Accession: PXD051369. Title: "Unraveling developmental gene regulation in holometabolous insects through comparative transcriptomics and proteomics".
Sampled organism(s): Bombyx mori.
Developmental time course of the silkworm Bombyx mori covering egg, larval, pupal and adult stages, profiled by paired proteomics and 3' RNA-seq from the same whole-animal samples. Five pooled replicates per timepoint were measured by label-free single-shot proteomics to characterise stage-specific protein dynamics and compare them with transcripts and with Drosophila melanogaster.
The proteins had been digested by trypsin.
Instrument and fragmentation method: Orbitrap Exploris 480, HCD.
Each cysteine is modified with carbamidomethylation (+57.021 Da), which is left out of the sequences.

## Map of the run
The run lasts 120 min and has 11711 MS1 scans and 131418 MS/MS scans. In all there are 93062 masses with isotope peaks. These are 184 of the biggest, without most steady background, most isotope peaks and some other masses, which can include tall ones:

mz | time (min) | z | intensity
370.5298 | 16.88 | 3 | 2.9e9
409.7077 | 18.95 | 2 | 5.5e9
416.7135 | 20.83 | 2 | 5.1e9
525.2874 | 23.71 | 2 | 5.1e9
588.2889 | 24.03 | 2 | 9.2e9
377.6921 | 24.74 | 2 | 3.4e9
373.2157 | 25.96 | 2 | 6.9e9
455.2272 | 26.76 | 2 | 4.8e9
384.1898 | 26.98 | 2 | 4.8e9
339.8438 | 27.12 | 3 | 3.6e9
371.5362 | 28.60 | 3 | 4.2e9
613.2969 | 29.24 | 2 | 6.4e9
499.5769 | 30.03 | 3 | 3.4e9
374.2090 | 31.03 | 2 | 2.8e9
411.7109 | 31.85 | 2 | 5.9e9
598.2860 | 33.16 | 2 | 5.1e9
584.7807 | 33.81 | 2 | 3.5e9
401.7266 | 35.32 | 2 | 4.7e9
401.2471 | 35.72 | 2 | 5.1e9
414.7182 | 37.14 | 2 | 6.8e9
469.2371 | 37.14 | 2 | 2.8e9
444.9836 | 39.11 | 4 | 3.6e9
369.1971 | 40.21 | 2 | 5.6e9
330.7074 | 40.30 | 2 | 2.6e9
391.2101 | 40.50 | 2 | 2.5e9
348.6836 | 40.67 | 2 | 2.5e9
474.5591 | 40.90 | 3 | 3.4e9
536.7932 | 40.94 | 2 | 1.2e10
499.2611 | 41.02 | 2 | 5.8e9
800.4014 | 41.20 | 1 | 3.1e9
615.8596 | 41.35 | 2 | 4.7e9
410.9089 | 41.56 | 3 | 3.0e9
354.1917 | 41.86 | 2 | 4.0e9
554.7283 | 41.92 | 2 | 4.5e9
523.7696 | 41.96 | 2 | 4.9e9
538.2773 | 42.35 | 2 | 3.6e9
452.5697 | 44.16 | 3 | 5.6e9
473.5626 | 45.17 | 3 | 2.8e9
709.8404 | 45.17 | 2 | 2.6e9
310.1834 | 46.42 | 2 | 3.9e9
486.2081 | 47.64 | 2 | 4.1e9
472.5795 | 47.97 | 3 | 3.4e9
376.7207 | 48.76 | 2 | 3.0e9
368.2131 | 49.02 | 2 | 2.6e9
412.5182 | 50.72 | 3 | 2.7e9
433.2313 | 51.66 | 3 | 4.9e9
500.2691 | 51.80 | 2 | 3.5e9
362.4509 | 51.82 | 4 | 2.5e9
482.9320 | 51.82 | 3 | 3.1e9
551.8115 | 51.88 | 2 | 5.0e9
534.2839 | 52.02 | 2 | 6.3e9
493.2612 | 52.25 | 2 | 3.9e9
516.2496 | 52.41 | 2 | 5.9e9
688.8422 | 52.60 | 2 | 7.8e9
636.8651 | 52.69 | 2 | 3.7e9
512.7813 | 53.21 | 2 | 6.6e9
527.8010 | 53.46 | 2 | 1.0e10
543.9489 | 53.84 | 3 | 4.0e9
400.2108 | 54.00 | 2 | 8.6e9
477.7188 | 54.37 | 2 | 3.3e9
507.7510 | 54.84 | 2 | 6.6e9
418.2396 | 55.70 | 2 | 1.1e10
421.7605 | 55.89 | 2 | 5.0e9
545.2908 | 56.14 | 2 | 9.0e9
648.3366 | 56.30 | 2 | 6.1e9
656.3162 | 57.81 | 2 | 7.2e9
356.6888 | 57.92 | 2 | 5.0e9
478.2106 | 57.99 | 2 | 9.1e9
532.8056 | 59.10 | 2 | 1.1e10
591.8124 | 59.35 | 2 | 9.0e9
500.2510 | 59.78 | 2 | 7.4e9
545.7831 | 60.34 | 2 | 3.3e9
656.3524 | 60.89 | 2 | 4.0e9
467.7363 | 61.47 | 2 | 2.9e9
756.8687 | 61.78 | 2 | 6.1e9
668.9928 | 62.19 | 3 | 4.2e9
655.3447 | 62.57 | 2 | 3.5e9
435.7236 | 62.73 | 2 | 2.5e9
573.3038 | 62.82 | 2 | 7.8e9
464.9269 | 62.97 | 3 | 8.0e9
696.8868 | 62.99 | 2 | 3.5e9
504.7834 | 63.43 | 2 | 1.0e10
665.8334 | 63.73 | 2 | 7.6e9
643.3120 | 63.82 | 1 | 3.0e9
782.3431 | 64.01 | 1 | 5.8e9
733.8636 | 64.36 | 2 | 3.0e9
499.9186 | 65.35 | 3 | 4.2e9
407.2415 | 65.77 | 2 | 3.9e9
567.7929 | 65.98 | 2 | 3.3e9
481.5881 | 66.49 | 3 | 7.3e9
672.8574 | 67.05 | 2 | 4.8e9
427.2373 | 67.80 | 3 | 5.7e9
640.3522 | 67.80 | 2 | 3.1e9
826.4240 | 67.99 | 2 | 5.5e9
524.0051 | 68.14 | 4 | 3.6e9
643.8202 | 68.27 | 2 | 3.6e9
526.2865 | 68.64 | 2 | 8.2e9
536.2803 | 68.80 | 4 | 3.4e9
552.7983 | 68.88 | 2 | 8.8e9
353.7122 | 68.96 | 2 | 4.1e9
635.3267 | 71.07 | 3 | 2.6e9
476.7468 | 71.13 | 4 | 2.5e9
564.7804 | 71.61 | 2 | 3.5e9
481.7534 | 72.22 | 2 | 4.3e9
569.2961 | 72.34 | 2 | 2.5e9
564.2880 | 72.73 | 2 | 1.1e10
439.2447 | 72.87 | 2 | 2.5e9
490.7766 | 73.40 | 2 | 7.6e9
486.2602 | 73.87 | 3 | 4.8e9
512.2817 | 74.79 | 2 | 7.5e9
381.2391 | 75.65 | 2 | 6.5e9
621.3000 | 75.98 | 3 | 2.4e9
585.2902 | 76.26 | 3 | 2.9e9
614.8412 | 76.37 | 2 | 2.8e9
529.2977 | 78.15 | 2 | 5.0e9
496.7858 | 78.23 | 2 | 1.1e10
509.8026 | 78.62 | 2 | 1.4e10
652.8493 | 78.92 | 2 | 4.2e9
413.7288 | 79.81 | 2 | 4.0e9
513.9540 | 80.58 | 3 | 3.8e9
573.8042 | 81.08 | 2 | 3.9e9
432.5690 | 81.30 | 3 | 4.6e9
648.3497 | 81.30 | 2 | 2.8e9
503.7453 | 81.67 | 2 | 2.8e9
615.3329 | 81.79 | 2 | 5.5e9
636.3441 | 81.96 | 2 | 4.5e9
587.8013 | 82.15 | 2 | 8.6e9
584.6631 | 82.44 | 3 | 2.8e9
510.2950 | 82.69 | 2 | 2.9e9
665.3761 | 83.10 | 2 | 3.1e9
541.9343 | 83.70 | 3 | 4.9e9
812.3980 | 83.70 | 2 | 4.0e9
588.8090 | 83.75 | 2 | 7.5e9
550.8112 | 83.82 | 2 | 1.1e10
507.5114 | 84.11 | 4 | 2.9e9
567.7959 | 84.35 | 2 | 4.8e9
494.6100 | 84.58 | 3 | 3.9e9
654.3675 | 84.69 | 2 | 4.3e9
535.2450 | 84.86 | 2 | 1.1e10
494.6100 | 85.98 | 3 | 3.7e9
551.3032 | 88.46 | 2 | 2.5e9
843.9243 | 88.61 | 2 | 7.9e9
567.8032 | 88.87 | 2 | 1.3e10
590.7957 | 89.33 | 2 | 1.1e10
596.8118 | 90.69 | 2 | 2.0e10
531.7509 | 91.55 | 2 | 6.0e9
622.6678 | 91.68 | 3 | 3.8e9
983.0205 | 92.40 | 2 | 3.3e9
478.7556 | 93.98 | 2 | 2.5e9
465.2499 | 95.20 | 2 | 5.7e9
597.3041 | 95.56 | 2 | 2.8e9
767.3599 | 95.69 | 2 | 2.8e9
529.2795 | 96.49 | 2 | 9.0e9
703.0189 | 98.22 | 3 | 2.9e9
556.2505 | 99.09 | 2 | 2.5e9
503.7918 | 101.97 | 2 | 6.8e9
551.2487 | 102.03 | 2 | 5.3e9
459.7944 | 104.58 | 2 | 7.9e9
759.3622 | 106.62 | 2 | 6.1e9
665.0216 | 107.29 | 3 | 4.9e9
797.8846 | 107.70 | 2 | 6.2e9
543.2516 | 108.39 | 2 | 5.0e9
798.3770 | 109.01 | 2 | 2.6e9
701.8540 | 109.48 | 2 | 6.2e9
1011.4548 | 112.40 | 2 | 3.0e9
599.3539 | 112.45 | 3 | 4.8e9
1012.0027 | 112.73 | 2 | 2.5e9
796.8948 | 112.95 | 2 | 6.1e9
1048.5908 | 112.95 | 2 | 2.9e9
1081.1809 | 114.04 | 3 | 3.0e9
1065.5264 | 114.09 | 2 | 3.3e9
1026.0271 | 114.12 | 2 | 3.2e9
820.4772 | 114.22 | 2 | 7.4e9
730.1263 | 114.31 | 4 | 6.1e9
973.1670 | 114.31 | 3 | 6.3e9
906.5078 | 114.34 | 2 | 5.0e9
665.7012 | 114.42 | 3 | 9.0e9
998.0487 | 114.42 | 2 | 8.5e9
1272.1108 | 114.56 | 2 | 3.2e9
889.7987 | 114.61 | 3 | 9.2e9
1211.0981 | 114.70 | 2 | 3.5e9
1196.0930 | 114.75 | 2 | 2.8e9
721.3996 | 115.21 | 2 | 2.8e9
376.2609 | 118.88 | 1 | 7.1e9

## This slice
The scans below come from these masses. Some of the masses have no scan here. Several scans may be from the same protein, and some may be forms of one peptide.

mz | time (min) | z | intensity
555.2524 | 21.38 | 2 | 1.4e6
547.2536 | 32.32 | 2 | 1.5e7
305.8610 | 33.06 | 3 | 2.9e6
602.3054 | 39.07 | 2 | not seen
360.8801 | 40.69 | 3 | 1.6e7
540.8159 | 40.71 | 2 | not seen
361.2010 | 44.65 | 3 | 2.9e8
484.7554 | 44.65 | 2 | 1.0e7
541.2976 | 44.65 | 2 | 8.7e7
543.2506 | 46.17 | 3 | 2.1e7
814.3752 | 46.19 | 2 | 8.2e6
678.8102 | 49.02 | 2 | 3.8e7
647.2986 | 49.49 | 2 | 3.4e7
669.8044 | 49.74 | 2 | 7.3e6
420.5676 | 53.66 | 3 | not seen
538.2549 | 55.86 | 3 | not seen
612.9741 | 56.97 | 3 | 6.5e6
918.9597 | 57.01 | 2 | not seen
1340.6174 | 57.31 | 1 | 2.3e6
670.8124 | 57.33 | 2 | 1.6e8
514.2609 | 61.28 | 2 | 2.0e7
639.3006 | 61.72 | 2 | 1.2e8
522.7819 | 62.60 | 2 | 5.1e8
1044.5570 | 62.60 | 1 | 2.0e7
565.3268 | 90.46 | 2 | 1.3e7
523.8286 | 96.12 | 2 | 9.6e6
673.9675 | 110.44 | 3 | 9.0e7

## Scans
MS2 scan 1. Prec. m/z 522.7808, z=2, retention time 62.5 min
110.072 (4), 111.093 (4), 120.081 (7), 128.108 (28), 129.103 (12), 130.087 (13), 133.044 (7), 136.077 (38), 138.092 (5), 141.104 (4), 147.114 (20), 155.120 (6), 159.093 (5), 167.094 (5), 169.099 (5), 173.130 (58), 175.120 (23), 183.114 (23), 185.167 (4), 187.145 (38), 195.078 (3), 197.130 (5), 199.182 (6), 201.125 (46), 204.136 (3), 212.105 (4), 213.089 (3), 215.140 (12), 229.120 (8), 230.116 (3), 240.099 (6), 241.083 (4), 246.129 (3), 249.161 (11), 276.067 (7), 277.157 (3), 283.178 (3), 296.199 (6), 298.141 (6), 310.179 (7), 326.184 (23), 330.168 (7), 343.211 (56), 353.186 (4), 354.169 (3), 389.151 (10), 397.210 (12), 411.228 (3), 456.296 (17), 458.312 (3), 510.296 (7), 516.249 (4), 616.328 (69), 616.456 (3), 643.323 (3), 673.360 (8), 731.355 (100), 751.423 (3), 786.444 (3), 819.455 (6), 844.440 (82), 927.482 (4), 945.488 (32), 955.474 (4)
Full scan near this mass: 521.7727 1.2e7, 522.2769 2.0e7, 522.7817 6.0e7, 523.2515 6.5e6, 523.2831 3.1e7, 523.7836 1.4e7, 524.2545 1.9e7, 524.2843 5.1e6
Fragment assignments: y1 +R = 175.120, y3 +PA = 343.211, y4 +I = 456.296, y5 +C = 616.328, y6 +D = 731.355, y7 +L = 844.440, y8 +T = 945.488, b2 +VT = 201.125, y3-NH3 = 326.184, y8-H2O = 927.482, b2-H2O = 183.114, b3-H2O = 296.199, b4-H2O = 411.228, a2 = 173.130, int. PA-CO = 141.104, int. PA = 169.099, int. TL-CO = 187.145, int. TL-H2O = 197.130, int. TL = 215.140, int. LD = 229.120, int. DC = 276.067, int. TLD = 330.168, int. LDC = 389.151, imm. C(cam) = 133.044
Sequence: VTLDCIPAR (near certain, 99%)
Protein: Transferrin (692564, O97158)

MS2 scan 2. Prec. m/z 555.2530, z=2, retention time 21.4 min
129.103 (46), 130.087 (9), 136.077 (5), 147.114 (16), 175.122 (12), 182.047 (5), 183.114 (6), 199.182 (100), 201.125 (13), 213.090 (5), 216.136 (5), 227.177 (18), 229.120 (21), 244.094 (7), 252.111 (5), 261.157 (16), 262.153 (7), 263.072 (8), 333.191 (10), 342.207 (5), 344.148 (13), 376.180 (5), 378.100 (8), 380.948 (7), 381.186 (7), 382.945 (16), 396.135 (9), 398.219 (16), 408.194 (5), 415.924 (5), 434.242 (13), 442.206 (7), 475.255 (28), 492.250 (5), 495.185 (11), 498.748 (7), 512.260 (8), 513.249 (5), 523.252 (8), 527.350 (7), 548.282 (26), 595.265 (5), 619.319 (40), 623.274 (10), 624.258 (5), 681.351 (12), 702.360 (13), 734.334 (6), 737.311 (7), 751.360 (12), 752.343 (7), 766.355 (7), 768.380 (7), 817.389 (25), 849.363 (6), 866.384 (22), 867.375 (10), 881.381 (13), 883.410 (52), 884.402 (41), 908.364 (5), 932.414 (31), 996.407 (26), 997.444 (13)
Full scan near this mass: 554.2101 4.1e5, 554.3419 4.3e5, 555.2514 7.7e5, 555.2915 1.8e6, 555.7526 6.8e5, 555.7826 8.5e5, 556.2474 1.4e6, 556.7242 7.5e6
Fragment assignments: y1 +R = 175.122, y2 +S = 262.153, y3 +A = 333.191, y4 +T = 434.242, y5 +N = 548.282, y6 +A = 619.319, y7 +M[+15.9949] = 766.355, y8 +D = 881.381, y9 +D = 996.407, b2 +ID = 229.120, b3 +D = 344.148, y7-CH4SO = 702.360, y8-CH4SO = 817.389, y9-CH4SO = 932.414, a2 = 201.125, parent-CH4SO(2+) = 523.252, int. DDM[+15.9949] = 378.100
Sequence: IDDM[+15.9949]ANTASR (near certain, 99%)
Protein: Receptor expression-enhancing protein (693111, Q2F5K7)
Further peaks fit a co-eluting peptide: LIDQQNHNK, charge 2, m/z 555.29; its peaks: y1 = 147.114, b2 = 227.177, y2 = 261.157, b3 = 342.207, y3 = 398.219, y4 = 512.260, y6 = 768.380, y7 = 883.410

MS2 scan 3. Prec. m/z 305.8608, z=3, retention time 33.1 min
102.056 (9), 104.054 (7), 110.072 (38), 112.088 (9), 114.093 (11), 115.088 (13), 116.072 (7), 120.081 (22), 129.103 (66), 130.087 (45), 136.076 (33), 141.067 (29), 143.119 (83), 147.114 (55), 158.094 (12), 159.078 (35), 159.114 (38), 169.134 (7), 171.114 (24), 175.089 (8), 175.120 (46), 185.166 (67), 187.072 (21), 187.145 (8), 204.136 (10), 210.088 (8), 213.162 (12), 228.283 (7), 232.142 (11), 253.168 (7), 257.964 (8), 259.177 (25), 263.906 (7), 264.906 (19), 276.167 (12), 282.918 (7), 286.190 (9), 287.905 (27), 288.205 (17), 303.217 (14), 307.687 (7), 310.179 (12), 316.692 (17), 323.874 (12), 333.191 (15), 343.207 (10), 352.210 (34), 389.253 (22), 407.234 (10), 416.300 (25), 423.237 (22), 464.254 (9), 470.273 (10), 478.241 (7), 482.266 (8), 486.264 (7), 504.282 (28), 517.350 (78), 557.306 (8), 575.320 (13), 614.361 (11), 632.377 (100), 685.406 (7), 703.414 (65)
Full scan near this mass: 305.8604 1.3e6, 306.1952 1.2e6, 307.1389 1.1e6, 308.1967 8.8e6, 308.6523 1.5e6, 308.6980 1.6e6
Fragment assignments: y1 +K = 147.114, y2 +R = 303.217, y3 +I = 416.300, y4 +T = 517.350, y4(2+) = 259.177, y5 +D = 632.377, y5(2+) = 316.692, y6 +A = 703.414, y6(2+) = 352.210, b2 +LV = 213.162, y1-H2O = 129.103, y1-NH3 = 130.087, y2-NH3 = 286.190, y5-H2O = 614.361, y5-H2O(2+) = 307.687, y6-H2O = 685.406, y6-H2O(2+) = 343.207, b5-H2O = 482.266, a2 = 185.166, int. VA-CO = 143.119, int. AD-CO = 159.078, int. VA = 171.114, int. AD = 187.072, imm. R-NH3 = 112.088
Sequence: LVADTIRK (near certain, 99%)
Protein: Receptor expression-enhancing protein (693111, Q2F5K7)

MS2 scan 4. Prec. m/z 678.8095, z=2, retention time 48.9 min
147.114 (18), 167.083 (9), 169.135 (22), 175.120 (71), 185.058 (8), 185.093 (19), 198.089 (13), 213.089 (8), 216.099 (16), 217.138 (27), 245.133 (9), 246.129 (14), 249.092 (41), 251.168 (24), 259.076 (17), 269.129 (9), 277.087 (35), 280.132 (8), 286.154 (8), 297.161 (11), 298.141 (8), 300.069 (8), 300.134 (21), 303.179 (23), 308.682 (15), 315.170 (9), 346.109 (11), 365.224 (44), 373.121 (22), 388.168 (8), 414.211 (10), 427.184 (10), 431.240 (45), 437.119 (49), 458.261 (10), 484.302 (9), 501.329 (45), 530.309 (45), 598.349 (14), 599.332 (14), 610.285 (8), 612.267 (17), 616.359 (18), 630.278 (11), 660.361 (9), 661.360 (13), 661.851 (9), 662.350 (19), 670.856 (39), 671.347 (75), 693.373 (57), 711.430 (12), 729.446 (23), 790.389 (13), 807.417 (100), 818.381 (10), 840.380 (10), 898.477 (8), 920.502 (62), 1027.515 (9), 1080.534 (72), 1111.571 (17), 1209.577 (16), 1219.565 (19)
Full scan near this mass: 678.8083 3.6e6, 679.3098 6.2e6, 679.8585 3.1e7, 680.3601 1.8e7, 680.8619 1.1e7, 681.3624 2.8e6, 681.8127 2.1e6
Fragment assignments: y1 +R = 175.120, y2 +Q = 303.179, y3 +Q = 431.240, y4 +V = 530.309, y5 +Y = 693.373, y6 +N = 807.417, y7 +L = 920.502, y8 +C = 1080.534, y9 +E = 1209.577, b2 +M[+15.9949]E = 277.087, b3 +C = 437.119, y2-NH3 = 286.154, y3-NH3 = 414.211, y6-NH3 = 790.389, b2-CH4SO = 213.089, b2-H2O = 259.076, b3-CH4SO = 373.121, a2 = 249.092, int. CLN = 388.168
Sequence: M[+15.9949]ECLNYVQQR (near certain, 99%)
Protein: Transferrin (692564, O97158)

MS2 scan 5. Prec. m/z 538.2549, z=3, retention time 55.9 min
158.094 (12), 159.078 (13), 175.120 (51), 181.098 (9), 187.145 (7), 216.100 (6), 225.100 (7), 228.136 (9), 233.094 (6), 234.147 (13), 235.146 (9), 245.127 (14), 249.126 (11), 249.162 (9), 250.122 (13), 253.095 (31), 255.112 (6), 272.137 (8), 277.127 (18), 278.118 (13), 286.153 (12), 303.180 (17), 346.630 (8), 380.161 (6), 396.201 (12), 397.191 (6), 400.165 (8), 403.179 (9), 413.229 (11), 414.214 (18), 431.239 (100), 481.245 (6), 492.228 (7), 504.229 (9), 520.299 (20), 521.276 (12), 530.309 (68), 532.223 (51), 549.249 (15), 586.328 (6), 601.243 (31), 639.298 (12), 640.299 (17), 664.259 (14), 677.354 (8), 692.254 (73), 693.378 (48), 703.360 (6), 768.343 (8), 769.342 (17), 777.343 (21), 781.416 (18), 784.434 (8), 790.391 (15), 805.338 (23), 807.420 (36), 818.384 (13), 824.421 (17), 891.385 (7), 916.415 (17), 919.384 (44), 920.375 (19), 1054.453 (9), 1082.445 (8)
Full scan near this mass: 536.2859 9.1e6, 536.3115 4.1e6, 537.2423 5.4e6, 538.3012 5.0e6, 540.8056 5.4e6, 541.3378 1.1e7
Fragment assignments: y1 +R = 175.120, y2 +Q = 303.180, y3 +Q = 431.239, y4 +V = 530.309, y5 +Y = 693.378, y6 +N = 807.420, b2 +DR = 272.137, b3 +M = 403.179, b4 +E = 532.223, b5 +C = 692.254, b5(2+) = 346.630, b6 +L = 805.338, b7 +N = 919.384, b8 +Y = 1082.445, y1-NH3 = 158.094, y2-NH3 = 286.153, y3-H2O = 413.229, y3-NH3 = 414.214, y6-NH3 = 790.391, b2-NH3 = 255.112, a4 = 504.229, a5 = 664.259, a6 = 777.343, a7 = 891.385, a8 = 1054.453, int. LN = 228.136, int. NY-CO = 250.122, int. NY = 278.118
Sequence: DRMECLNYVQQR as its M+1 isotope (near certain, 99%)
Protein: Transferrin (692564, O97158)

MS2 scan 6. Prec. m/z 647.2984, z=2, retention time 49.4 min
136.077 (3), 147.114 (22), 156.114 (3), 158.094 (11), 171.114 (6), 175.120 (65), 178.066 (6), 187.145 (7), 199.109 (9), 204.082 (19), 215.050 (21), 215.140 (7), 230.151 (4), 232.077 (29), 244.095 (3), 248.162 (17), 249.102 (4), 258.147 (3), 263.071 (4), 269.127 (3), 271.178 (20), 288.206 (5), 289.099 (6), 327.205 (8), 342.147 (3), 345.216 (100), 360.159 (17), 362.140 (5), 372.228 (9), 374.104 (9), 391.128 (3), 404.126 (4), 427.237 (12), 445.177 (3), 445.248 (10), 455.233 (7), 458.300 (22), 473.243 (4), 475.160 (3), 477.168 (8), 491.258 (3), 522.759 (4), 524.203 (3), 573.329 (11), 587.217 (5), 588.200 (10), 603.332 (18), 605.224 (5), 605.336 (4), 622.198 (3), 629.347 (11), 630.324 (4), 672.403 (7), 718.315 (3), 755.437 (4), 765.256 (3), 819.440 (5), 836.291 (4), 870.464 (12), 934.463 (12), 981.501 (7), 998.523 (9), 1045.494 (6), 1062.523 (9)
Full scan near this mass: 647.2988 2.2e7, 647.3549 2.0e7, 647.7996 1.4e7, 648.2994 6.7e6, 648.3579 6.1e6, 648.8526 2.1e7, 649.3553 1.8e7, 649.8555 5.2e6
Fragment assignments: y1 +K = 147.114, y2 +T = 248.162, y3 +P = 345.216, y4 +I = 458.300, y5 +D = 573.329, y6 +V = 672.403, y7 +M[+15.9949] = 819.440, y8 +D = 934.463, y9 +Q = 1062.523, b2 +AC = 232.077, b4 +QD = 475.160, b5 +M[+15.9949] = 622.198, b7 +VD = 836.291, y2-H2O = 230.151, y3-H2O = 327.205, y7-CH4SO = 755.437, y8-CH4SO = 870.464, y9-CH4SO = 998.523, y9-NH3 = 1045.494, y9-H2O(2+) = 522.759, a2 = 204.082, int. PT-CO = 171.114, int. PT = 199.109, int. QD = 244.095, int. DM[+15.9949] = 263.071, int. CQ = 289.099, int. DM[+15.9949]V = 362.140, int. QDM[+15.9949] = 391.128, int. CQD = 404.126, int. DM[+15.9949]VD = 477.168
Sequence: ACQDM[+15.9949]VDIPTK (near certain, 99%)
Protein: Transferrin (692564, O97158)

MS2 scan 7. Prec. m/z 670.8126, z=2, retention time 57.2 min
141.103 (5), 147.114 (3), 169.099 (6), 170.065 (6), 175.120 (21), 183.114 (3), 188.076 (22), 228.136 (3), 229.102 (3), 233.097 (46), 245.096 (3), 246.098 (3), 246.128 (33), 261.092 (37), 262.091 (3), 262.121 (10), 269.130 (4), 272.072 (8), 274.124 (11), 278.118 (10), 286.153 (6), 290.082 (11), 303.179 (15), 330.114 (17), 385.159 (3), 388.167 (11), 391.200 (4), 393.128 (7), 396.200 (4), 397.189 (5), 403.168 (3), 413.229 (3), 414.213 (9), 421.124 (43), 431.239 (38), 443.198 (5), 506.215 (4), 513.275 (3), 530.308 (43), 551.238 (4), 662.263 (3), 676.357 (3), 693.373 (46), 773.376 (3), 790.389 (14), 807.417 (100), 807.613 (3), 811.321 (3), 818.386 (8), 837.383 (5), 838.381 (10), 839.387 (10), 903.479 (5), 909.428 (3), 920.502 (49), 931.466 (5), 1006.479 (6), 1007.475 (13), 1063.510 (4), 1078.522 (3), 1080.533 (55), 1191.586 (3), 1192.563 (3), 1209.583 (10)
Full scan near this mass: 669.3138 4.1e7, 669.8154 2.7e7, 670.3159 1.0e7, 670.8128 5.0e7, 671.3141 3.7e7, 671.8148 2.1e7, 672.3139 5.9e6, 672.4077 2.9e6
Against scan 4, the neutral mass is about 15.99 Da lighter. Shared peaks include that scan's y2, y3, y4, y5, y6, y7, y8 and y9. Moved by the same mass: that scan's b2 to 261.092, b3 to 421.124.
Fragment assignments: y1 +R = 175.120, y2 +Q = 303.179, y3 +Q = 431.239, y4 +V = 530.308, y5 +Y = 693.373, y6 +N = 807.417, y7 +L = 920.502, y8 +C = 1080.533, y9 +E = 1209.583, b2 +ME = 261.092, b3 +C = 421.124, b6 +LNY = 811.321, y2-NH3 = 286.153, y3-H2O = 413.229, y3-NH3 = 414.213, y6-NH3 = 790.389, y7-NH3 = 903.479, y8-NH3 = 1063.510, a2 = 233.097, a3 = 393.128, int. LN = 228.136, int. CL-CO = 246.128, int. EC-H2O = 272.072, int. CL = 274.124, int. NY = 278.118, int. EC = 290.082, int. ECL-H2O = 385.159, int. CLN = 388.167, int. LNY = 391.200, int. ECL = 403.168
Sequence: MECLNYVQQR (near certain, 99%)
Protein: Transferrin (692564, O97158)

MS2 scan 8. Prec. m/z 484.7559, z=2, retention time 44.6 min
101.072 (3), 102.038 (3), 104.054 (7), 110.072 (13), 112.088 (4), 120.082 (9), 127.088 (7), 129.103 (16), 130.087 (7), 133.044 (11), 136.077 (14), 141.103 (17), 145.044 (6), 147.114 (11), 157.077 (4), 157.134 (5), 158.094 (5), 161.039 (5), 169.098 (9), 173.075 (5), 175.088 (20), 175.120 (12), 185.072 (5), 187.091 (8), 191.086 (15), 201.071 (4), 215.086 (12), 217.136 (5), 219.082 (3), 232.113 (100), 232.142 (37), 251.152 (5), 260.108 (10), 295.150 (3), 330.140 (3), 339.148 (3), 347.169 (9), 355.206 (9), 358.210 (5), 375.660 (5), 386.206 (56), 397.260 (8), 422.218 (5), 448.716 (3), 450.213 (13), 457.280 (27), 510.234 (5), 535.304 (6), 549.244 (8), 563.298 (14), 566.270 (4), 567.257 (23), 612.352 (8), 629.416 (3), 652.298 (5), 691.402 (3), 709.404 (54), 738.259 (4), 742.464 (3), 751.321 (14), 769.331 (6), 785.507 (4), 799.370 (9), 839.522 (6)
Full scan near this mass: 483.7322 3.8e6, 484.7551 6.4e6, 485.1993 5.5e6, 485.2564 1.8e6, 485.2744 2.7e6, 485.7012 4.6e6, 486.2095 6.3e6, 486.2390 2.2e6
Fragment assignments: y1 +K = 147.114, y3 +HL = 397.260, y5 +SQ = 612.352, y6 +P = 709.404, y6(2+) = 355.206, b2 +CV = 260.108, y1-H2O = 129.103, y1-NH3 = 130.087, b3-H2O = 339.148, a1 = 133.044, a2 = 232.113, int. PSQH = 450.213, int. PSQHL = 563.298, imm. Q = 101.072, imm. H = 110.072
Sequence: CVPSQHLK (very likely, 90%)
Protein: Transferrin (692564, O97158)

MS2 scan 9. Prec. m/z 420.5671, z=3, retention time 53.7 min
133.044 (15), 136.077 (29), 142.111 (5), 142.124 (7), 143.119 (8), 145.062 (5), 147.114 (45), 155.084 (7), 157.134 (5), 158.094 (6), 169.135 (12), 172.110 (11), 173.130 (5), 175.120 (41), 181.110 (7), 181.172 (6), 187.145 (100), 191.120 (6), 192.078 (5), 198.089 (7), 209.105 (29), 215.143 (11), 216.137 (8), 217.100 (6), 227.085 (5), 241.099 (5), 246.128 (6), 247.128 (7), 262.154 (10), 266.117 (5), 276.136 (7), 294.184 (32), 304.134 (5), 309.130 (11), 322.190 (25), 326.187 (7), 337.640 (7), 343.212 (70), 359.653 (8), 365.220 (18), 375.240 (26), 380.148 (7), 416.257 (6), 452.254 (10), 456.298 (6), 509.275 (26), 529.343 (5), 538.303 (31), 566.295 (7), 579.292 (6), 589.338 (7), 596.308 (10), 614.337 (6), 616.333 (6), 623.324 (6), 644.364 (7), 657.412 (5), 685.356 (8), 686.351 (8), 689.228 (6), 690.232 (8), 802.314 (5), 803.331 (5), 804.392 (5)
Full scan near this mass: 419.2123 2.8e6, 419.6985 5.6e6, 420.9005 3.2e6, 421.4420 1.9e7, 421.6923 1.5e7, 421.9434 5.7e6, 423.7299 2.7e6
Relative to scan 1, the neutral mass is about 215.13 Da heavier. Recurring here: scan 1's y1, y3, y4 and y5. Shifted by that mass: scan 1's b2 to 416.257 (b4 here).
Fragment assignments: y1 +R = 175.120, y3 +PA = 343.212, y3(2+) = 172.110, y4 +I = 456.298, y5 +C = 616.333, b2 +SK = 216.137, b4 +VT = 416.257, b5 +L = 529.343, b6 +D = 644.364, b7 +C = 804.392, y1-NH3 = 158.094, y3-NH3 = 326.187, imm. C(cam) = 133.044
Sequence: SKVTLDCIPAR (near certain, 99%)
Protein: Transferrin (692564, O97158)

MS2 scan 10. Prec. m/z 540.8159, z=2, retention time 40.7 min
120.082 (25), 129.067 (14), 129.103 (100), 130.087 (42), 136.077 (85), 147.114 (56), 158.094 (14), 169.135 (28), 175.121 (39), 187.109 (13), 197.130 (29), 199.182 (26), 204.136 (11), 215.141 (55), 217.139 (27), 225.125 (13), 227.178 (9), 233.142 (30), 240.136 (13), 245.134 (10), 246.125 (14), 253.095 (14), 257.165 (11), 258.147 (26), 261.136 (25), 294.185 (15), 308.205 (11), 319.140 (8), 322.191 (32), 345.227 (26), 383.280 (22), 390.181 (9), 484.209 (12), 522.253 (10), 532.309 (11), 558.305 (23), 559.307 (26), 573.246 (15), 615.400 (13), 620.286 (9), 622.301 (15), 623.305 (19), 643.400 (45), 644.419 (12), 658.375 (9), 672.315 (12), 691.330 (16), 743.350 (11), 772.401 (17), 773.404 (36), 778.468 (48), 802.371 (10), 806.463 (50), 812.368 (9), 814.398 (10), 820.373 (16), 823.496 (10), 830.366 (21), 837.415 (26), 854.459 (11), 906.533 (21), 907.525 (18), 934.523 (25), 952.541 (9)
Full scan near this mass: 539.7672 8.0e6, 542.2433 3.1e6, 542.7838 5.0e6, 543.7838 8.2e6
Fragment assignments: y1 +K = 147.114, y6 = 854.459, b2 +II = 227.178, b3 +R = 383.280, b5 +PY = 643.400, b6 +Y = 806.463, b7 +Q = 934.523, y1-H2O = 129.103, y1-NH3 = 130.087, y2-H2O = 257.165, y2-NH3 = 258.147, a2 = 199.182, a5 = 615.400, a6 = 778.468, a7 = 906.533, parent-NH3(2+) = 532.309, imm. Y = 136.077
Sequence: IIRPYYQK (near certain, 99%)
Protein: Receptor expression-enhancing protein (693111, Q2F5K7)

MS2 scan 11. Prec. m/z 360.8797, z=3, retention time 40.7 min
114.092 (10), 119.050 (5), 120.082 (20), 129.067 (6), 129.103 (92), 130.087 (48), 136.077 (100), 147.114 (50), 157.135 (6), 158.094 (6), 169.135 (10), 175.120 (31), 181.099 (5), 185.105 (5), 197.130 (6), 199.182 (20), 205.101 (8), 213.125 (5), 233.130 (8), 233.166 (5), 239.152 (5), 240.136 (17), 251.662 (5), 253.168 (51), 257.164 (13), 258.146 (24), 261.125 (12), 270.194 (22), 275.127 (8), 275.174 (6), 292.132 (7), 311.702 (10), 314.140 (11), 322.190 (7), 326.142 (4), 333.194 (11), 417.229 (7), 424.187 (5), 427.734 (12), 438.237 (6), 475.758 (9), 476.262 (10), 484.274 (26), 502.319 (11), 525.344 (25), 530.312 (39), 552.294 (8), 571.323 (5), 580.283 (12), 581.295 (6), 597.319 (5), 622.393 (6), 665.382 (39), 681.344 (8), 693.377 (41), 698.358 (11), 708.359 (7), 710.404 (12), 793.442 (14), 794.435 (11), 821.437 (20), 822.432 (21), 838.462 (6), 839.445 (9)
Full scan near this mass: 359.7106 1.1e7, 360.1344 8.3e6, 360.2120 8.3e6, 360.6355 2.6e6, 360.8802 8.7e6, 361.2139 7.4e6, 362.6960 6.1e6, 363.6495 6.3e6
Fragment assignments: y1 +K = 147.114, y2 +Q = 275.174, y3 +Y = 438.237, y5 +PY = 698.358, y6(2+) +R = 427.734, y7(2+) +I = 484.274, y1-H2O = 129.103, y1-NH3 = 130.087, y2-H2O = 257.164, y2-NH3 = 258.146, y7-NH3(2+) = 475.758, a2 = 199.182, int. RPY = 417.229, int. PYY = 424.187, int. IRPY = 530.312, imm. Y = 136.077, y7-NH3(2+) 13C = 476.262
Sequence: IIRPYYQK (near certain, 99%)
Protein: Receptor expression-enhancing protein (693111, Q2F5K7)

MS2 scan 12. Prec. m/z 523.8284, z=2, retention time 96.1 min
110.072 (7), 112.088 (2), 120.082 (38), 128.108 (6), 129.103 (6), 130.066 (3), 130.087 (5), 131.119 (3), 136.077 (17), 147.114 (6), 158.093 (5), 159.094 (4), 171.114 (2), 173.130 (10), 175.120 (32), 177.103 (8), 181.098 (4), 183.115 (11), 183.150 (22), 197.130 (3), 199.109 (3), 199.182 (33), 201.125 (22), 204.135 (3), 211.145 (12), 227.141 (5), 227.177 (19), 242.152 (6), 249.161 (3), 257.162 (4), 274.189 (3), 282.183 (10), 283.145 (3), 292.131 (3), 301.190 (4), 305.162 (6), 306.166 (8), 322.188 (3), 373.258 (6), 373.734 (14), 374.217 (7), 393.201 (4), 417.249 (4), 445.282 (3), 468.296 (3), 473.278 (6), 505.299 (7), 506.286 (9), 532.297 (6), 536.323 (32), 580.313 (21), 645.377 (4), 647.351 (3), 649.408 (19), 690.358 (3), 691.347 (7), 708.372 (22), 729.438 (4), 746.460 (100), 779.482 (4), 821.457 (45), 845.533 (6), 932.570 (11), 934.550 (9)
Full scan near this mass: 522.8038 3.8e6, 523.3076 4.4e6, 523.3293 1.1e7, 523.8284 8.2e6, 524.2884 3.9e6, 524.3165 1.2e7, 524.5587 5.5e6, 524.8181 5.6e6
Fragment assignments: y1 +R = 175.120, y2 +V = 274.189, y3 +V = 373.258, y4 +Y = 536.323, y5 +L = 649.408, y6 +P = 746.460, y6(2+) = 373.734, y7 +V = 845.533, y8 +S = 932.570, b2 +LS = 201.125, y1-NH3 = 158.093, y2-NH3 = 257.162, y6-NH3 = 729.438, b2-H2O = 183.115, b3-H2O = 282.183, a2 = 173.130, int. PL-CO = 183.150, int. VP = 197.130, int. PL = 211.145, int. VPLY = 473.278, imm. R-NH3 = 112.088, imm. Y = 136.077
Sequence: LSVPLYVVR as its M+1 isotope (near certain, 99%)
Protein: Carboxylesterase type B domain-containing protein (A0A8R1WI06)

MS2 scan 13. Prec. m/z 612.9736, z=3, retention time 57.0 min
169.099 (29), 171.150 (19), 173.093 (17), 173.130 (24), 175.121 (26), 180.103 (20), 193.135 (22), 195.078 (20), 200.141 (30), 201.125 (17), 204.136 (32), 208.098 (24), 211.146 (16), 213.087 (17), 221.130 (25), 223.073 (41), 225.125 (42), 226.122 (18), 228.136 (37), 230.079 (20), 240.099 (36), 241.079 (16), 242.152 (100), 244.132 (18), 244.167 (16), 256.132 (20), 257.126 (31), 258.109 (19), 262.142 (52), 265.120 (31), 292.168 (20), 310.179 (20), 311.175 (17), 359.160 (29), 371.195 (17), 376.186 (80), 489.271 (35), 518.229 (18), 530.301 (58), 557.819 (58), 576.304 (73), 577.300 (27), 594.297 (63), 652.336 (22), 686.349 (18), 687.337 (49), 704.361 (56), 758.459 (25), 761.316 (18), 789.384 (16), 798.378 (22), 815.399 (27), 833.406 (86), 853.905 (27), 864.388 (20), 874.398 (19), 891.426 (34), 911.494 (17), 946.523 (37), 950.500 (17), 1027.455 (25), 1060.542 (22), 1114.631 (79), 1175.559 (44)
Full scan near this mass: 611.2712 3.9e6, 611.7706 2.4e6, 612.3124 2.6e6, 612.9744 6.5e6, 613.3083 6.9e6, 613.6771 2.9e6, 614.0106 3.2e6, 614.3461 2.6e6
Fragment assignments: y2 +DK = 262.142, y3 +N = 376.186, y4 +L = 489.271, y5 +S = 576.304, y6 +Q = 704.361, y7 +E = 833.406, y9 +NI = 1060.542, y10 +D = 1175.559, y11(2+) +K = 652.336, b2 +LQ = 242.152, b3 +E = 371.195, b7 = 891.426, y2-H2O = 244.132, y3-NH3 = 359.160, y6-H2O = 686.349, y6-NH3 = 687.337, y7-H2O = 815.399, y13-H2O(2+) = 789.384, y14-NH3(2+) = 853.905, b2-NH3 = 225.125, b7-NH3 = 874.398, int. SL-CO = 173.130, int. NI-CO = 200.141, int. SL = 201.125, int. NI = 228.136, int. DN = 230.079, int. QE-H2O = 240.099, int. QE = 258.109, int. YK = 292.168
Sequence: LQEYKDNIEQSLNDK (near certain, 99%)
Protein: Receptor expression-enhancing protein (693111, Q2F5K7)

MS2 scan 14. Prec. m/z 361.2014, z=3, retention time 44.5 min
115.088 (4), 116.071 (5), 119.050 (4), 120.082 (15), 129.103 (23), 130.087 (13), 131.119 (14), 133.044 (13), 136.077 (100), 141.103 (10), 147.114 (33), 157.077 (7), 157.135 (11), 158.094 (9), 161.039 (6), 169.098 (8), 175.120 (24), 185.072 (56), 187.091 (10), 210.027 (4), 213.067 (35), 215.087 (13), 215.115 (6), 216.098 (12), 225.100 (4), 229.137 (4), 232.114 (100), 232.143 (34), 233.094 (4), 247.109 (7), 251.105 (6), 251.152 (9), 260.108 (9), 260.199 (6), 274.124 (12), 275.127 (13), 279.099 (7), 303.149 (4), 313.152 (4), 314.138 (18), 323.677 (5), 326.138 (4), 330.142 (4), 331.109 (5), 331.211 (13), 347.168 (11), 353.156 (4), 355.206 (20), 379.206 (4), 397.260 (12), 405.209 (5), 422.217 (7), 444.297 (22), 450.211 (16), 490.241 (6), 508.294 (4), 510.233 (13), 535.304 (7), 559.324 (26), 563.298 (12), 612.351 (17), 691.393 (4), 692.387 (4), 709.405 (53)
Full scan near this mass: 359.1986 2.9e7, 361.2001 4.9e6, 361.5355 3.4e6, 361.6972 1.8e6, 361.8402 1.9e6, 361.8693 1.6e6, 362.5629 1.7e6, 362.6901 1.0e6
Against scan 8, the neutral mass is about 113.09 Da heavier. The two peak together, so the shorter may have broken off the longer in the ion source. The peaks in common include scan 8's y1, y3, y5, y6 and y6(2+).
Fragment assignments: y1 +K = 147.114, y2 +L = 260.199, y3 +H = 397.260, y5 +SQ = 612.351, y6 +P = 709.405, y6(2+) = 355.206, b2 +IC = 274.124, y1-H2O = 129.103, y1-NH3 = 130.087, y4-NH3 = 508.294, y6-H2O = 691.393, imm. C(cam) = 133.044
Sequence: ICVPSQHLK (near certain, 99%)
Protein: Transferrin (692564, O97158)

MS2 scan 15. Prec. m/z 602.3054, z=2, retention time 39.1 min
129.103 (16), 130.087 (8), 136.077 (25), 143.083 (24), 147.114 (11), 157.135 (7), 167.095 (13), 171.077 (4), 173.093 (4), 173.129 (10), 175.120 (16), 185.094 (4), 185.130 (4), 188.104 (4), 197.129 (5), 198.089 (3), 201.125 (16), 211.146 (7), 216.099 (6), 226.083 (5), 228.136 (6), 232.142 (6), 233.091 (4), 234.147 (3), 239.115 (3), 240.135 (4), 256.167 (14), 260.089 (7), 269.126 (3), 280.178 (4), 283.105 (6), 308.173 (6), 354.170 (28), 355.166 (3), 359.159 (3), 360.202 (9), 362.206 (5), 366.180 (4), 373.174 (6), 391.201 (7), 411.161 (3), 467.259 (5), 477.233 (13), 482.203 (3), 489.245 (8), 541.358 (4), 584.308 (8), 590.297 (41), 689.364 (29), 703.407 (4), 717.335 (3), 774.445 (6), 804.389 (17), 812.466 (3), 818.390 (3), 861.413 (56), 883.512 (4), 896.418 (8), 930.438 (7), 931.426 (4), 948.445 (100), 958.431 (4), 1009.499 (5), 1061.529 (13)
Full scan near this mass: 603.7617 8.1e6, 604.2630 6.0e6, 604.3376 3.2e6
Fragment assignments: y1 +R = 175.120, y2 +G = 232.142, y3 +Q = 360.202, y4 +E = 489.245, y5 +T = 590.297, y6 +V = 689.364, y7 +D = 804.389, y8 +G = 861.413, y9 +S = 948.445, y10 +L = 1061.529, b2 +AA = 143.083, b3 +L = 256.167, y9-H2O = 930.438, y9-NH3 = 931.426, int. AL-CO = 157.135, int. LS-CO = 173.129, int. AL = 185.130, int. LS = 201.125, int. SGD = 260.089, int. TEQ = 359.159, int. LSGD = 373.174
Sequence: AALSGDVTEQGR (near certain, 99%)
Protein: Carboxylesterase type B domain-containing protein (A0A8R1WI06)

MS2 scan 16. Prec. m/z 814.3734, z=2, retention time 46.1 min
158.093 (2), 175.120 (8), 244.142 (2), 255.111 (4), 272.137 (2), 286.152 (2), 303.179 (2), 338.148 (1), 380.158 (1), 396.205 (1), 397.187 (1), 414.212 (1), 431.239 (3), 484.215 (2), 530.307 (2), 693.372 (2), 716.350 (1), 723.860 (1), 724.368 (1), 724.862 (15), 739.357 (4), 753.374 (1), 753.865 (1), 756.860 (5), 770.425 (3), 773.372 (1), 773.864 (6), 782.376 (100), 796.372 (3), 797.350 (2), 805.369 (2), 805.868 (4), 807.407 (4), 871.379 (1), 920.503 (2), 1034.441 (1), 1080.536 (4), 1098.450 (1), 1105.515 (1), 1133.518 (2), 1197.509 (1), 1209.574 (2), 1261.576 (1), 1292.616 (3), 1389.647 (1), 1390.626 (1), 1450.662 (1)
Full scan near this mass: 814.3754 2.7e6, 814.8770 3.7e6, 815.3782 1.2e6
Against scan 4, the neutral mass is about 271.13 Da heavier. Shared peaks include that scan's y1, y2, y3, y4, y5, y7, y8 and y9.
Fragment assignments: y1 +R = 175.120, y2 +Q = 303.179, y3 +Q = 431.239, y4 +V = 530.307, y5 +Y = 693.372, y7 +LN = 920.503, y8 +C = 1080.536, y9 +E = 1209.574, y11(2+) +RM[+15.9949] = 756.860, b2 +DR = 272.137, b8 = 1098.450, b9 +V = 1197.509, y1-NH3 = 158.093, y2-NH3 = 286.152, y3-NH3 = 414.212, y10-CH4SO = 1292.616, y11-CH4SO(2+) = 724.862, b2-NH3 = 255.111, b4-CH4SO = 484.215, b7-CH4SO = 871.379, b8-CH4SO = 1034.441, b9-CH4SO = 1133.518, b10-CH4SO = 1261.576, a2 = 244.142, parent-CH4SO(2+) = 782.376, parent-H2O(2+) = 805.369, parent-NH3(2+) = 805.868
Sequence: DRM[+15.9949]ECLNYVQQR (near certain, 99%)
Protein: Transferrin (692564, O97158)

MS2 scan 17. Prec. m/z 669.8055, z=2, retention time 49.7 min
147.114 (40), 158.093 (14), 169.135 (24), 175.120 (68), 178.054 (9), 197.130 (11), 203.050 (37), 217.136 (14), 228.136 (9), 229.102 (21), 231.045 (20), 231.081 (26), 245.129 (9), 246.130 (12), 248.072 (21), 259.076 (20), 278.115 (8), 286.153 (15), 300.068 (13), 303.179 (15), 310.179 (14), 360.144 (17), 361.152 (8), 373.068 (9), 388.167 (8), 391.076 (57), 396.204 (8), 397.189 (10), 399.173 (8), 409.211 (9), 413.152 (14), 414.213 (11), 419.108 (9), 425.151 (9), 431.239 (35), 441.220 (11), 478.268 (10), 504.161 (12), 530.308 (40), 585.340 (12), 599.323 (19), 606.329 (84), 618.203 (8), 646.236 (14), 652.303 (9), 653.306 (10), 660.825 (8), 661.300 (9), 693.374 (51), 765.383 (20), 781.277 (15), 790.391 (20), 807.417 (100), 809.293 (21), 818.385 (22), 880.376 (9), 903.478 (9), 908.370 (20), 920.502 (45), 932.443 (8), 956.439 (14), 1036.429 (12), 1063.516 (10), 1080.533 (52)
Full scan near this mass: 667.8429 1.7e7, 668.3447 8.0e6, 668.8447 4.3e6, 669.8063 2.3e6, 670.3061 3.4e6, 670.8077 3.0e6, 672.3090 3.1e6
Against scan 4, this peptide measures about 18.01 Da lighter. The peaks in common include that scan's y1, y2, y3, y4, y5, y6, y7 and y8. Moved by the same mass: that scan's b2 to 259.076, b3 to 419.108.
Fragment assignments: y1 +R = 175.120, y2 +Q = 303.179, y3 +Q = 431.239, y4 +V = 530.308, y5 +Y = 693.374, y6 +N = 807.417, y7 +L = 920.502, y8 +C = 1080.533, b2 +M[+15.9949]E[-18.0106] = 259.076, b3 +C = 419.108, b5 +LN = 646.236, b7 +YV = 908.370, b8 +Q = 1036.429, y1-NH3 = 158.093, y2-NH3 = 286.153, y3-NH3 = 414.213, y6-NH3 = 790.391, y7-NH3 = 903.478, a2 = 231.081, a7 = 880.376, int. LN = 228.136, int. NY = 278.115, int. CLN = 388.167
Sequence: M[+15.9949]E[-18.0106]CLNYVQQR (very likely, 90%)
Protein: Transferrin (692564, O97158)

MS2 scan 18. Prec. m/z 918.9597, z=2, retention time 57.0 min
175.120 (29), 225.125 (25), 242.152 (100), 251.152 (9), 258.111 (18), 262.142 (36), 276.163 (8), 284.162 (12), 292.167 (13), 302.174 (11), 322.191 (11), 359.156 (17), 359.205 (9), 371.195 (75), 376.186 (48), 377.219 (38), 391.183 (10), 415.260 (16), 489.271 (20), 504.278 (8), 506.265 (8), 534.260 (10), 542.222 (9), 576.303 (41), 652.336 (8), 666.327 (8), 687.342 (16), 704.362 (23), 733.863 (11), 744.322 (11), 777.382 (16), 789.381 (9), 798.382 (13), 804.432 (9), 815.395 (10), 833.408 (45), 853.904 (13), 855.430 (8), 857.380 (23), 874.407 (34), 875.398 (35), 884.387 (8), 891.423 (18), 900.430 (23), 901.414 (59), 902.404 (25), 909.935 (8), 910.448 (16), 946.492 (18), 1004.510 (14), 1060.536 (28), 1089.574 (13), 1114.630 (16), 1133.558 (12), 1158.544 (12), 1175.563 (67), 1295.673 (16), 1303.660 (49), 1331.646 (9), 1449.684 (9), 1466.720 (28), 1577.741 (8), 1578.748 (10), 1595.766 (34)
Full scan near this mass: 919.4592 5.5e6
Same neutral mass as scan 13, in a different charge state and at about the same time. Recurring here: scan 13's y3, y4, y5, y6, y7, y9, y10 and y11(2+).
Fragment assignments: y2 +DK = 262.142, y3 +N = 376.186, y4 +L = 489.271, y5 +S = 576.303, y6 +Q = 704.362, y7 +E = 833.408, y8 +I = 946.492, y9 +N = 1060.536, y10 +D = 1175.563, y11 +K = 1303.660, y11(2+) = 652.336, y12 +Y = 1466.720, y12(2+) = 733.863, y13 +E = 1595.766, y13(2+) = 798.382, b2 +LQ = 242.152, b3 +E = 371.195, b4 +Y = 534.260, b6 +KD = 777.382, b7 +N = 891.423, b8 +I = 1004.510, b9 +E = 1133.558, y3-NH3 = 359.156, y6-NH3 = 687.342, y7-H2O = 815.395, y10-NH3 = 1158.544, y12-NH3 = 1449.684, y13-NH3 = 1578.748, y13-H2O(2+) = 789.381, y14-NH3(2+) = 853.904, b2-NH3 = 225.125, b7-NH3 = 874.407, a4 = 506.265, parent-NH3(2+) = 910.448, int. QE = 258.111, int. YK = 292.167
Sequence: LQEYKDNIEQSLNDK (near certain, 99%)
Protein: Receptor expression-enhancing protein (693111, Q2F5K7)

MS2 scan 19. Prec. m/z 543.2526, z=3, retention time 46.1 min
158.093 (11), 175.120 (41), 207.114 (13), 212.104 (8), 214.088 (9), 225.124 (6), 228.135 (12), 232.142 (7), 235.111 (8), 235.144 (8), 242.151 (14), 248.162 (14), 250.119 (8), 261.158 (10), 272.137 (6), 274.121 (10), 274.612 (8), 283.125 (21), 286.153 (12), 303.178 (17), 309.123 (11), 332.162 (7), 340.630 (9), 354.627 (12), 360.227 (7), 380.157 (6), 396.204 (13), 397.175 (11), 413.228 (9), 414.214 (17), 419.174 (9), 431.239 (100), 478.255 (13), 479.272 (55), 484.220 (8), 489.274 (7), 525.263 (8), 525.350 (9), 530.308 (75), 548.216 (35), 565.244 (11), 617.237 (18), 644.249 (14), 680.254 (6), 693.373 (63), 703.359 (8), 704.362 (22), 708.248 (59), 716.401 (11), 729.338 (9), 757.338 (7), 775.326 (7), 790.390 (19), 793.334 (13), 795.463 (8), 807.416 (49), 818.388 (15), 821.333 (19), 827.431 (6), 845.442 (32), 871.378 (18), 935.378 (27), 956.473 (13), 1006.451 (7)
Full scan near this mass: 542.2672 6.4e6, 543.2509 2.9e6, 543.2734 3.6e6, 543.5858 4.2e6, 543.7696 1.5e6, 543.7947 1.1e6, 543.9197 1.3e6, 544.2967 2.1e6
Same neutral mass as scan 16, at another charge and at about the same time. The peaks in common include that scan's b2, y1, y2, y3, y4 and y5.
Fragment assignments: y1 +R = 175.120, y2 +Q = 303.178, y3 +Q = 431.239, y4 +V = 530.308, y5 +Y = 693.373, y6 +N = 807.416, b2 +DR = 272.137, b3 +M[+15.9949] = 419.174, b4 +E = 548.216, b4(2+) = 274.612, b5 +C = 708.248, b5(2+) = 354.627, b6 +L = 821.333, b7 +N = 935.378, y1-NH3 = 158.093, y2-NH3 = 286.153, y3-H2O = 413.228, y3-NH3 = 414.214, y6-NH3 = 790.390, b4-CH4SO = 484.220, b5-CH4SO = 644.249, b6-CH4SO = 757.338, b7-CH4SO = 871.378, a5 = 680.254, a6 = 793.334, int. LN = 228.135
Sequence: DRM[+15.9949]ECLNYVQQR (near certain, 99%)
Protein: Transferrin (692564, O97158)

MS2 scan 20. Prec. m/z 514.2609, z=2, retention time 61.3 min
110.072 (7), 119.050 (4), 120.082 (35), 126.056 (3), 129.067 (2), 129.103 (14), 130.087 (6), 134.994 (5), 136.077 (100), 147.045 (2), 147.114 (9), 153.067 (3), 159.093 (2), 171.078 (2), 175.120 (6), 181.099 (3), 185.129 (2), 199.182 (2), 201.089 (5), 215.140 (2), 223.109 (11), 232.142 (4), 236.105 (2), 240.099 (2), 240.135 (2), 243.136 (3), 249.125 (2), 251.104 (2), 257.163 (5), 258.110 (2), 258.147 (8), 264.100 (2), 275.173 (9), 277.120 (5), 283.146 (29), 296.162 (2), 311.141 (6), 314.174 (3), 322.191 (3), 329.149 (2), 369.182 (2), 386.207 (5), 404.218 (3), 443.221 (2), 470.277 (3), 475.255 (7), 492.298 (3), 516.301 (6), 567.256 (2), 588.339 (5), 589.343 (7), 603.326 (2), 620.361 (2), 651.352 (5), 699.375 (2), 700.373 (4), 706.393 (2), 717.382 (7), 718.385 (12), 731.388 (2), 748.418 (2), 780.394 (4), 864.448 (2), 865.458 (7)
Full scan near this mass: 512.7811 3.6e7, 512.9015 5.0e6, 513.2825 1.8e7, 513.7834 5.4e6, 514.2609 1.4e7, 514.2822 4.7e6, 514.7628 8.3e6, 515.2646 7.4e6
Fragment assignments: y1 +K = 147.114, y2 +Q = 275.173, y3 +E = 404.218, y4 +A = 475.255, y5 +L = 588.339, y6 +E = 717.382, y7 +F = 864.448, b2 +YF = 311.141, y1-H2O = 129.103, y1-NH3 = 130.087, y2-H2O = 257.163, y2-NH3 = 258.147, y3-H2O = 386.207, y6-H2O = 699.375, a2 = 283.146, int. LA = 185.129, int. AE = 201.089, int. EL-CO = 215.140, int. EQ-H2O = 240.099, int. EL = 243.136, int. FE-CO = 249.125, int. EQ = 258.110, int. FE = 277.120, int. ELA-H2O = 296.162, int. ELA = 314.174, int. AEQ = 329.149, imm. F = 120.082, imm. Y = 136.077
Sequence: YFELAEQK (near certain, 99%)
Protein: Receptor expression-enhancing protein (693111, Q2F5K7)

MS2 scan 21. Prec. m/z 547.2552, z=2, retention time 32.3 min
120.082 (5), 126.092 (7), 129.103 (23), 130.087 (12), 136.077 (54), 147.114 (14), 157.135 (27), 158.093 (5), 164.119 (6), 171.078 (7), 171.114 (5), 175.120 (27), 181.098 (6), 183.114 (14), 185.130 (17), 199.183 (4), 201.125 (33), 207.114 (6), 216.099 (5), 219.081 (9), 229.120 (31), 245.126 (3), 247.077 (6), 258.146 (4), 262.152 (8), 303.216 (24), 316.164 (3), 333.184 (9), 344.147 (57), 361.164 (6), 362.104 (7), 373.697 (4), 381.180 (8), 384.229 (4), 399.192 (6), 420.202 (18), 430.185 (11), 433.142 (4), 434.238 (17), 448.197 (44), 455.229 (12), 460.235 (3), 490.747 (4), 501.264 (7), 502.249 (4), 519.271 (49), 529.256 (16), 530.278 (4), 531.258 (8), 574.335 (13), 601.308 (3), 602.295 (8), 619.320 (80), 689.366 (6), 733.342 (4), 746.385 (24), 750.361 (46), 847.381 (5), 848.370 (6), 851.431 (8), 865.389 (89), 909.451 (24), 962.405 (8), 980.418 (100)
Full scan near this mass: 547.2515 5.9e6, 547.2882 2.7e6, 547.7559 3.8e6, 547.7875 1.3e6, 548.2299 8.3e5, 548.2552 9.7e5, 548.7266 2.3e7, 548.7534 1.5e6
Against scan 2, this peptide measures about 16.00 Da lighter. Recurring here: that scan's b2, b3, y1, y2, y4 and y6. Shifted by that mass: that scan's y7 to 750.361, y8 to 865.389, y9 to 980.418.
Fragment assignments: y1 +R = 175.120, y2 +S = 262.152, y4 +TA = 434.238, y6 +AN = 619.320, y7 +M = 750.361, y8 +D = 865.389, y9 +D = 980.418, b2 +ID = 229.120, b3 +D = 344.147, y1-NH3 = 158.093, y2-NH3 = 245.126, y3-NH3 = 316.164, y5-NH3 = 531.258, y6-H2O = 601.308, y6-NH3 = 602.295, y8-H2O = 847.381, y9-H2O = 962.405, a2 = 201.125, int. NT = 216.099, int. DM-CO = 219.081, int. DM = 247.077, int. DDM = 362.104, int. DDMA = 433.142
Sequence: IDDMANTASR (near certain, 99%)
Protein: Receptor expression-enhancing protein (693111, Q2F5K7)

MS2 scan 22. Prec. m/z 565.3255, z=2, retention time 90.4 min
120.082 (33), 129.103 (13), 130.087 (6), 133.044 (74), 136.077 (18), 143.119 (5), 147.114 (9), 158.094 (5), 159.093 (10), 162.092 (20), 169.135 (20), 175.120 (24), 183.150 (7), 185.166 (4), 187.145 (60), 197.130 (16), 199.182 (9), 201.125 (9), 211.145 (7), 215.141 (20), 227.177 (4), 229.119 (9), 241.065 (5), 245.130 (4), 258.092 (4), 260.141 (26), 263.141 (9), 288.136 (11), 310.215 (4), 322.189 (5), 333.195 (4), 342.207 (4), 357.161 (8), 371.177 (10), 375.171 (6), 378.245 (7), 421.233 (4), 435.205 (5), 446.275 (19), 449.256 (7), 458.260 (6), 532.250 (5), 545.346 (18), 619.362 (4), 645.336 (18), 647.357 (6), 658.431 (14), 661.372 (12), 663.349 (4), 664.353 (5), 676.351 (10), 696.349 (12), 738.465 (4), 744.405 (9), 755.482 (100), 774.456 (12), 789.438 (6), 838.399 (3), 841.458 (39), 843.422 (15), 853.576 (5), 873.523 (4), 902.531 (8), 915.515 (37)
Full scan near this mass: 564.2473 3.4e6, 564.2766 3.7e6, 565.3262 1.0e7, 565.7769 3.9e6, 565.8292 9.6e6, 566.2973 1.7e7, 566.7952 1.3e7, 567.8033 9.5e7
Fragment assignments: y1 +R = 175.120, y4 +SLA = 446.275, y5 +V = 545.346, y6 +L = 658.431, y7 +P = 755.482, y7(2+) = 378.245, y8 +C = 915.515, y8(2+) = 458.260, b2 +TL = 215.141, b3 +C = 375.171, y1-NH3 = 158.094, y8-H2O(2+) = 449.256, b2-H2O = 197.130, b3-H2O = 357.161, a2 = 187.145, int. PL-CO = 183.150, int. SL = 201.125, int. PL = 211.145, int. CP = 258.092, int. PLV = 310.215, int. LCP = 371.177, imm. C(cam) = 133.044
Sequence: TLCPLVSLAR (near certain, 99%)
Protein: Carboxylesterase type B domain-containing protein (A0A8R1WI06)

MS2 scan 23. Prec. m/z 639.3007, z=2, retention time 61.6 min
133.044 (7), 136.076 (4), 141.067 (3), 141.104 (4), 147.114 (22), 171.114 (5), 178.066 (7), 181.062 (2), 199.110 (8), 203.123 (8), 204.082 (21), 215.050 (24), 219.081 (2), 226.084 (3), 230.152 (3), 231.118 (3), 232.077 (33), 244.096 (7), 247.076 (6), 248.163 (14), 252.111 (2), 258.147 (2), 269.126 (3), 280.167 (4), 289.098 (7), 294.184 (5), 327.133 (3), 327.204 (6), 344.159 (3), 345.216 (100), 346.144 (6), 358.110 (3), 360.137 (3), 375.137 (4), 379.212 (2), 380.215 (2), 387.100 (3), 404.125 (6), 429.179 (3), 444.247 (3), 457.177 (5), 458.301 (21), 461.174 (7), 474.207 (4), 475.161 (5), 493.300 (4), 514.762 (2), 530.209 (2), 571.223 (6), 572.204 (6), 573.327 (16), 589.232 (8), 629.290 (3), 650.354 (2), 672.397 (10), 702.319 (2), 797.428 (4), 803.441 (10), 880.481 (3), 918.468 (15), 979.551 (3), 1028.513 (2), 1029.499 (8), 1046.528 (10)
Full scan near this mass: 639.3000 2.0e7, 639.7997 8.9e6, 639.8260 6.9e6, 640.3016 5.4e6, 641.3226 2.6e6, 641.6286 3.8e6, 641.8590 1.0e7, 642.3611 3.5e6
Against scan 6, the neutral mass is about 16.00 Da lighter. Recurring here: that scan's b2, b4, y1, y2, y3, y4, y5 and y6. Shifted by that mass: that scan's y7 to 803.441, y8 to 918.468, y9 to 1046.528.
Fragment assignments: y1 +K = 147.114, y2 +T = 248.163, y3 +P = 345.216, y4 +I = 458.301, y5 +D = 573.327, y6 +V = 672.397, y7 +M = 803.441, y8 +D = 918.468, y9 +Q = 1046.528, b2 +AC = 232.077, b3 +Q = 360.137, b4 +D = 475.161, y2-H2O = 230.152, y3-H2O = 327.204, y9-H2O = 1028.513, y9-NH3 = 1029.499, y9-H2O(2+) = 514.762, a2 = 204.082, int. PT-CO = 171.114, int. PT = 199.110, int. MV-CO = 203.123, int. DM-CO = 219.081, int. MV = 231.118, int. QD = 244.096, int. DM = 247.076, int. CQ = 289.098, int. DMV = 346.144, int. QDM = 375.137, int. CQD = 404.125, int. DMVD = 461.174, int. QDMV = 474.207, imm. C(cam) = 133.044
Sequence: ACQDMVDIPTK (near certain, 99%)
Protein: Transferrin (692564, O97158)

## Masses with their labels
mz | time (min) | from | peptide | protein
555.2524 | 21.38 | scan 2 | IDDM[+15.9949]ANTASR | Receptor expression-enhancing protein (Q2F5K7)
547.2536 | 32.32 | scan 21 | IDDMANTASR | Receptor expression-enhancing protein (Q2F5K7)
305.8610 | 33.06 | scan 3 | LVADTIRK | Receptor expression-enhancing protein (Q2F5K7)
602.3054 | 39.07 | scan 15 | AALSGDVTEQGR | Carboxylesterase type B domain-containing protein (A0A8R1WI06)
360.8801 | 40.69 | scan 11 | IIRPYYQK | Receptor expression-enhancing protein (Q2F5K7)
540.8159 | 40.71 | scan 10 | IIRPYYQK | Receptor expression-enhancing protein (Q2F5K7)
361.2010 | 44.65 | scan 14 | ICVPSQHLK | Transferrin (O97158)
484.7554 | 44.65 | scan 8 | CVPSQHLK | Transferrin (O97158)
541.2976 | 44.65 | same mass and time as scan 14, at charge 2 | ICVPSQHLK | Transferrin (O97158)
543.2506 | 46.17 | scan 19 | DRM[+15.9949]ECLNYVQQR | Transferrin (O97158)
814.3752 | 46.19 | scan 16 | DRM[+15.9949]ECLNYVQQR | Transferrin (O97158)
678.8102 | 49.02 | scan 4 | M[+15.9949]ECLNYVQQR | Transferrin (O97158)
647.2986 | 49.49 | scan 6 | ACQDM[+15.9949]VDIPTK | Transferrin (O97158)
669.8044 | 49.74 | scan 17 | M[+15.9949]E[-18.0106]CLNYVQQR | Transferrin (O97158)
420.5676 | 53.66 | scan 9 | SKVTLDCIPAR | Transferrin (O97158)
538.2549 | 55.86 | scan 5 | DRMECLNYVQQR as its M+1 isotope | Transferrin (O97158)
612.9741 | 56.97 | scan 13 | LQEYKDNIEQSLNDK | Receptor expression-enhancing protein (Q2F5K7)
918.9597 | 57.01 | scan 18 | LQEYKDNIEQSLNDK | Receptor expression-enhancing protein (Q2F5K7)
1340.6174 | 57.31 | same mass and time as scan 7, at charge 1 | MECLNYVQQR | Transferrin (O97158)
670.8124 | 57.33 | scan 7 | MECLNYVQQR | Transferrin (O97158)
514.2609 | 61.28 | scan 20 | YFELAEQK | Receptor expression-enhancing protein (Q2F5K7)
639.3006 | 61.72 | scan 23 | ACQDMVDIPTK | Transferrin (O97158)
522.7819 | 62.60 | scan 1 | VTLDCIPAR | Transferrin (O97158)
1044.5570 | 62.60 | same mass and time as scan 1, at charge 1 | VTLDCIPAR | Transferrin (O97158)
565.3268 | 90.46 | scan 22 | TLCPLVSLAR | Carboxylesterase type B domain-containing protein (A0A8R1WI06)
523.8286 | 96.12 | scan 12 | LSVPLYVVR as its M+1 isotope | Carboxylesterase type B domain-containing protein (A0A8R1WI06)
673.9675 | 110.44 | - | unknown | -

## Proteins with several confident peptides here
- Scans 1, 4, 5, 6, 7, 8, 9, 14, 16, 17, 19 and 23: 7 peptides of Transferrin (692564, O97158). These scans cover residues 25-67 of its 681 residues.
- Scans 2, 3, 10, 11, 13, 18, 20 and 21: 5 peptides of Receptor expression-enhancing protein (693111, Q2F5K7). These scans cover residues 5-19, 26-33, 144-151 and 156-173 of its 175 residues.
- Scans 12, 15 and 22: 3 peptides of Carboxylesterase type B domain-containing protein (A0A8R1WI06). These scans cover residues 54-65, 634-643 and 646-654 of its 746 residues.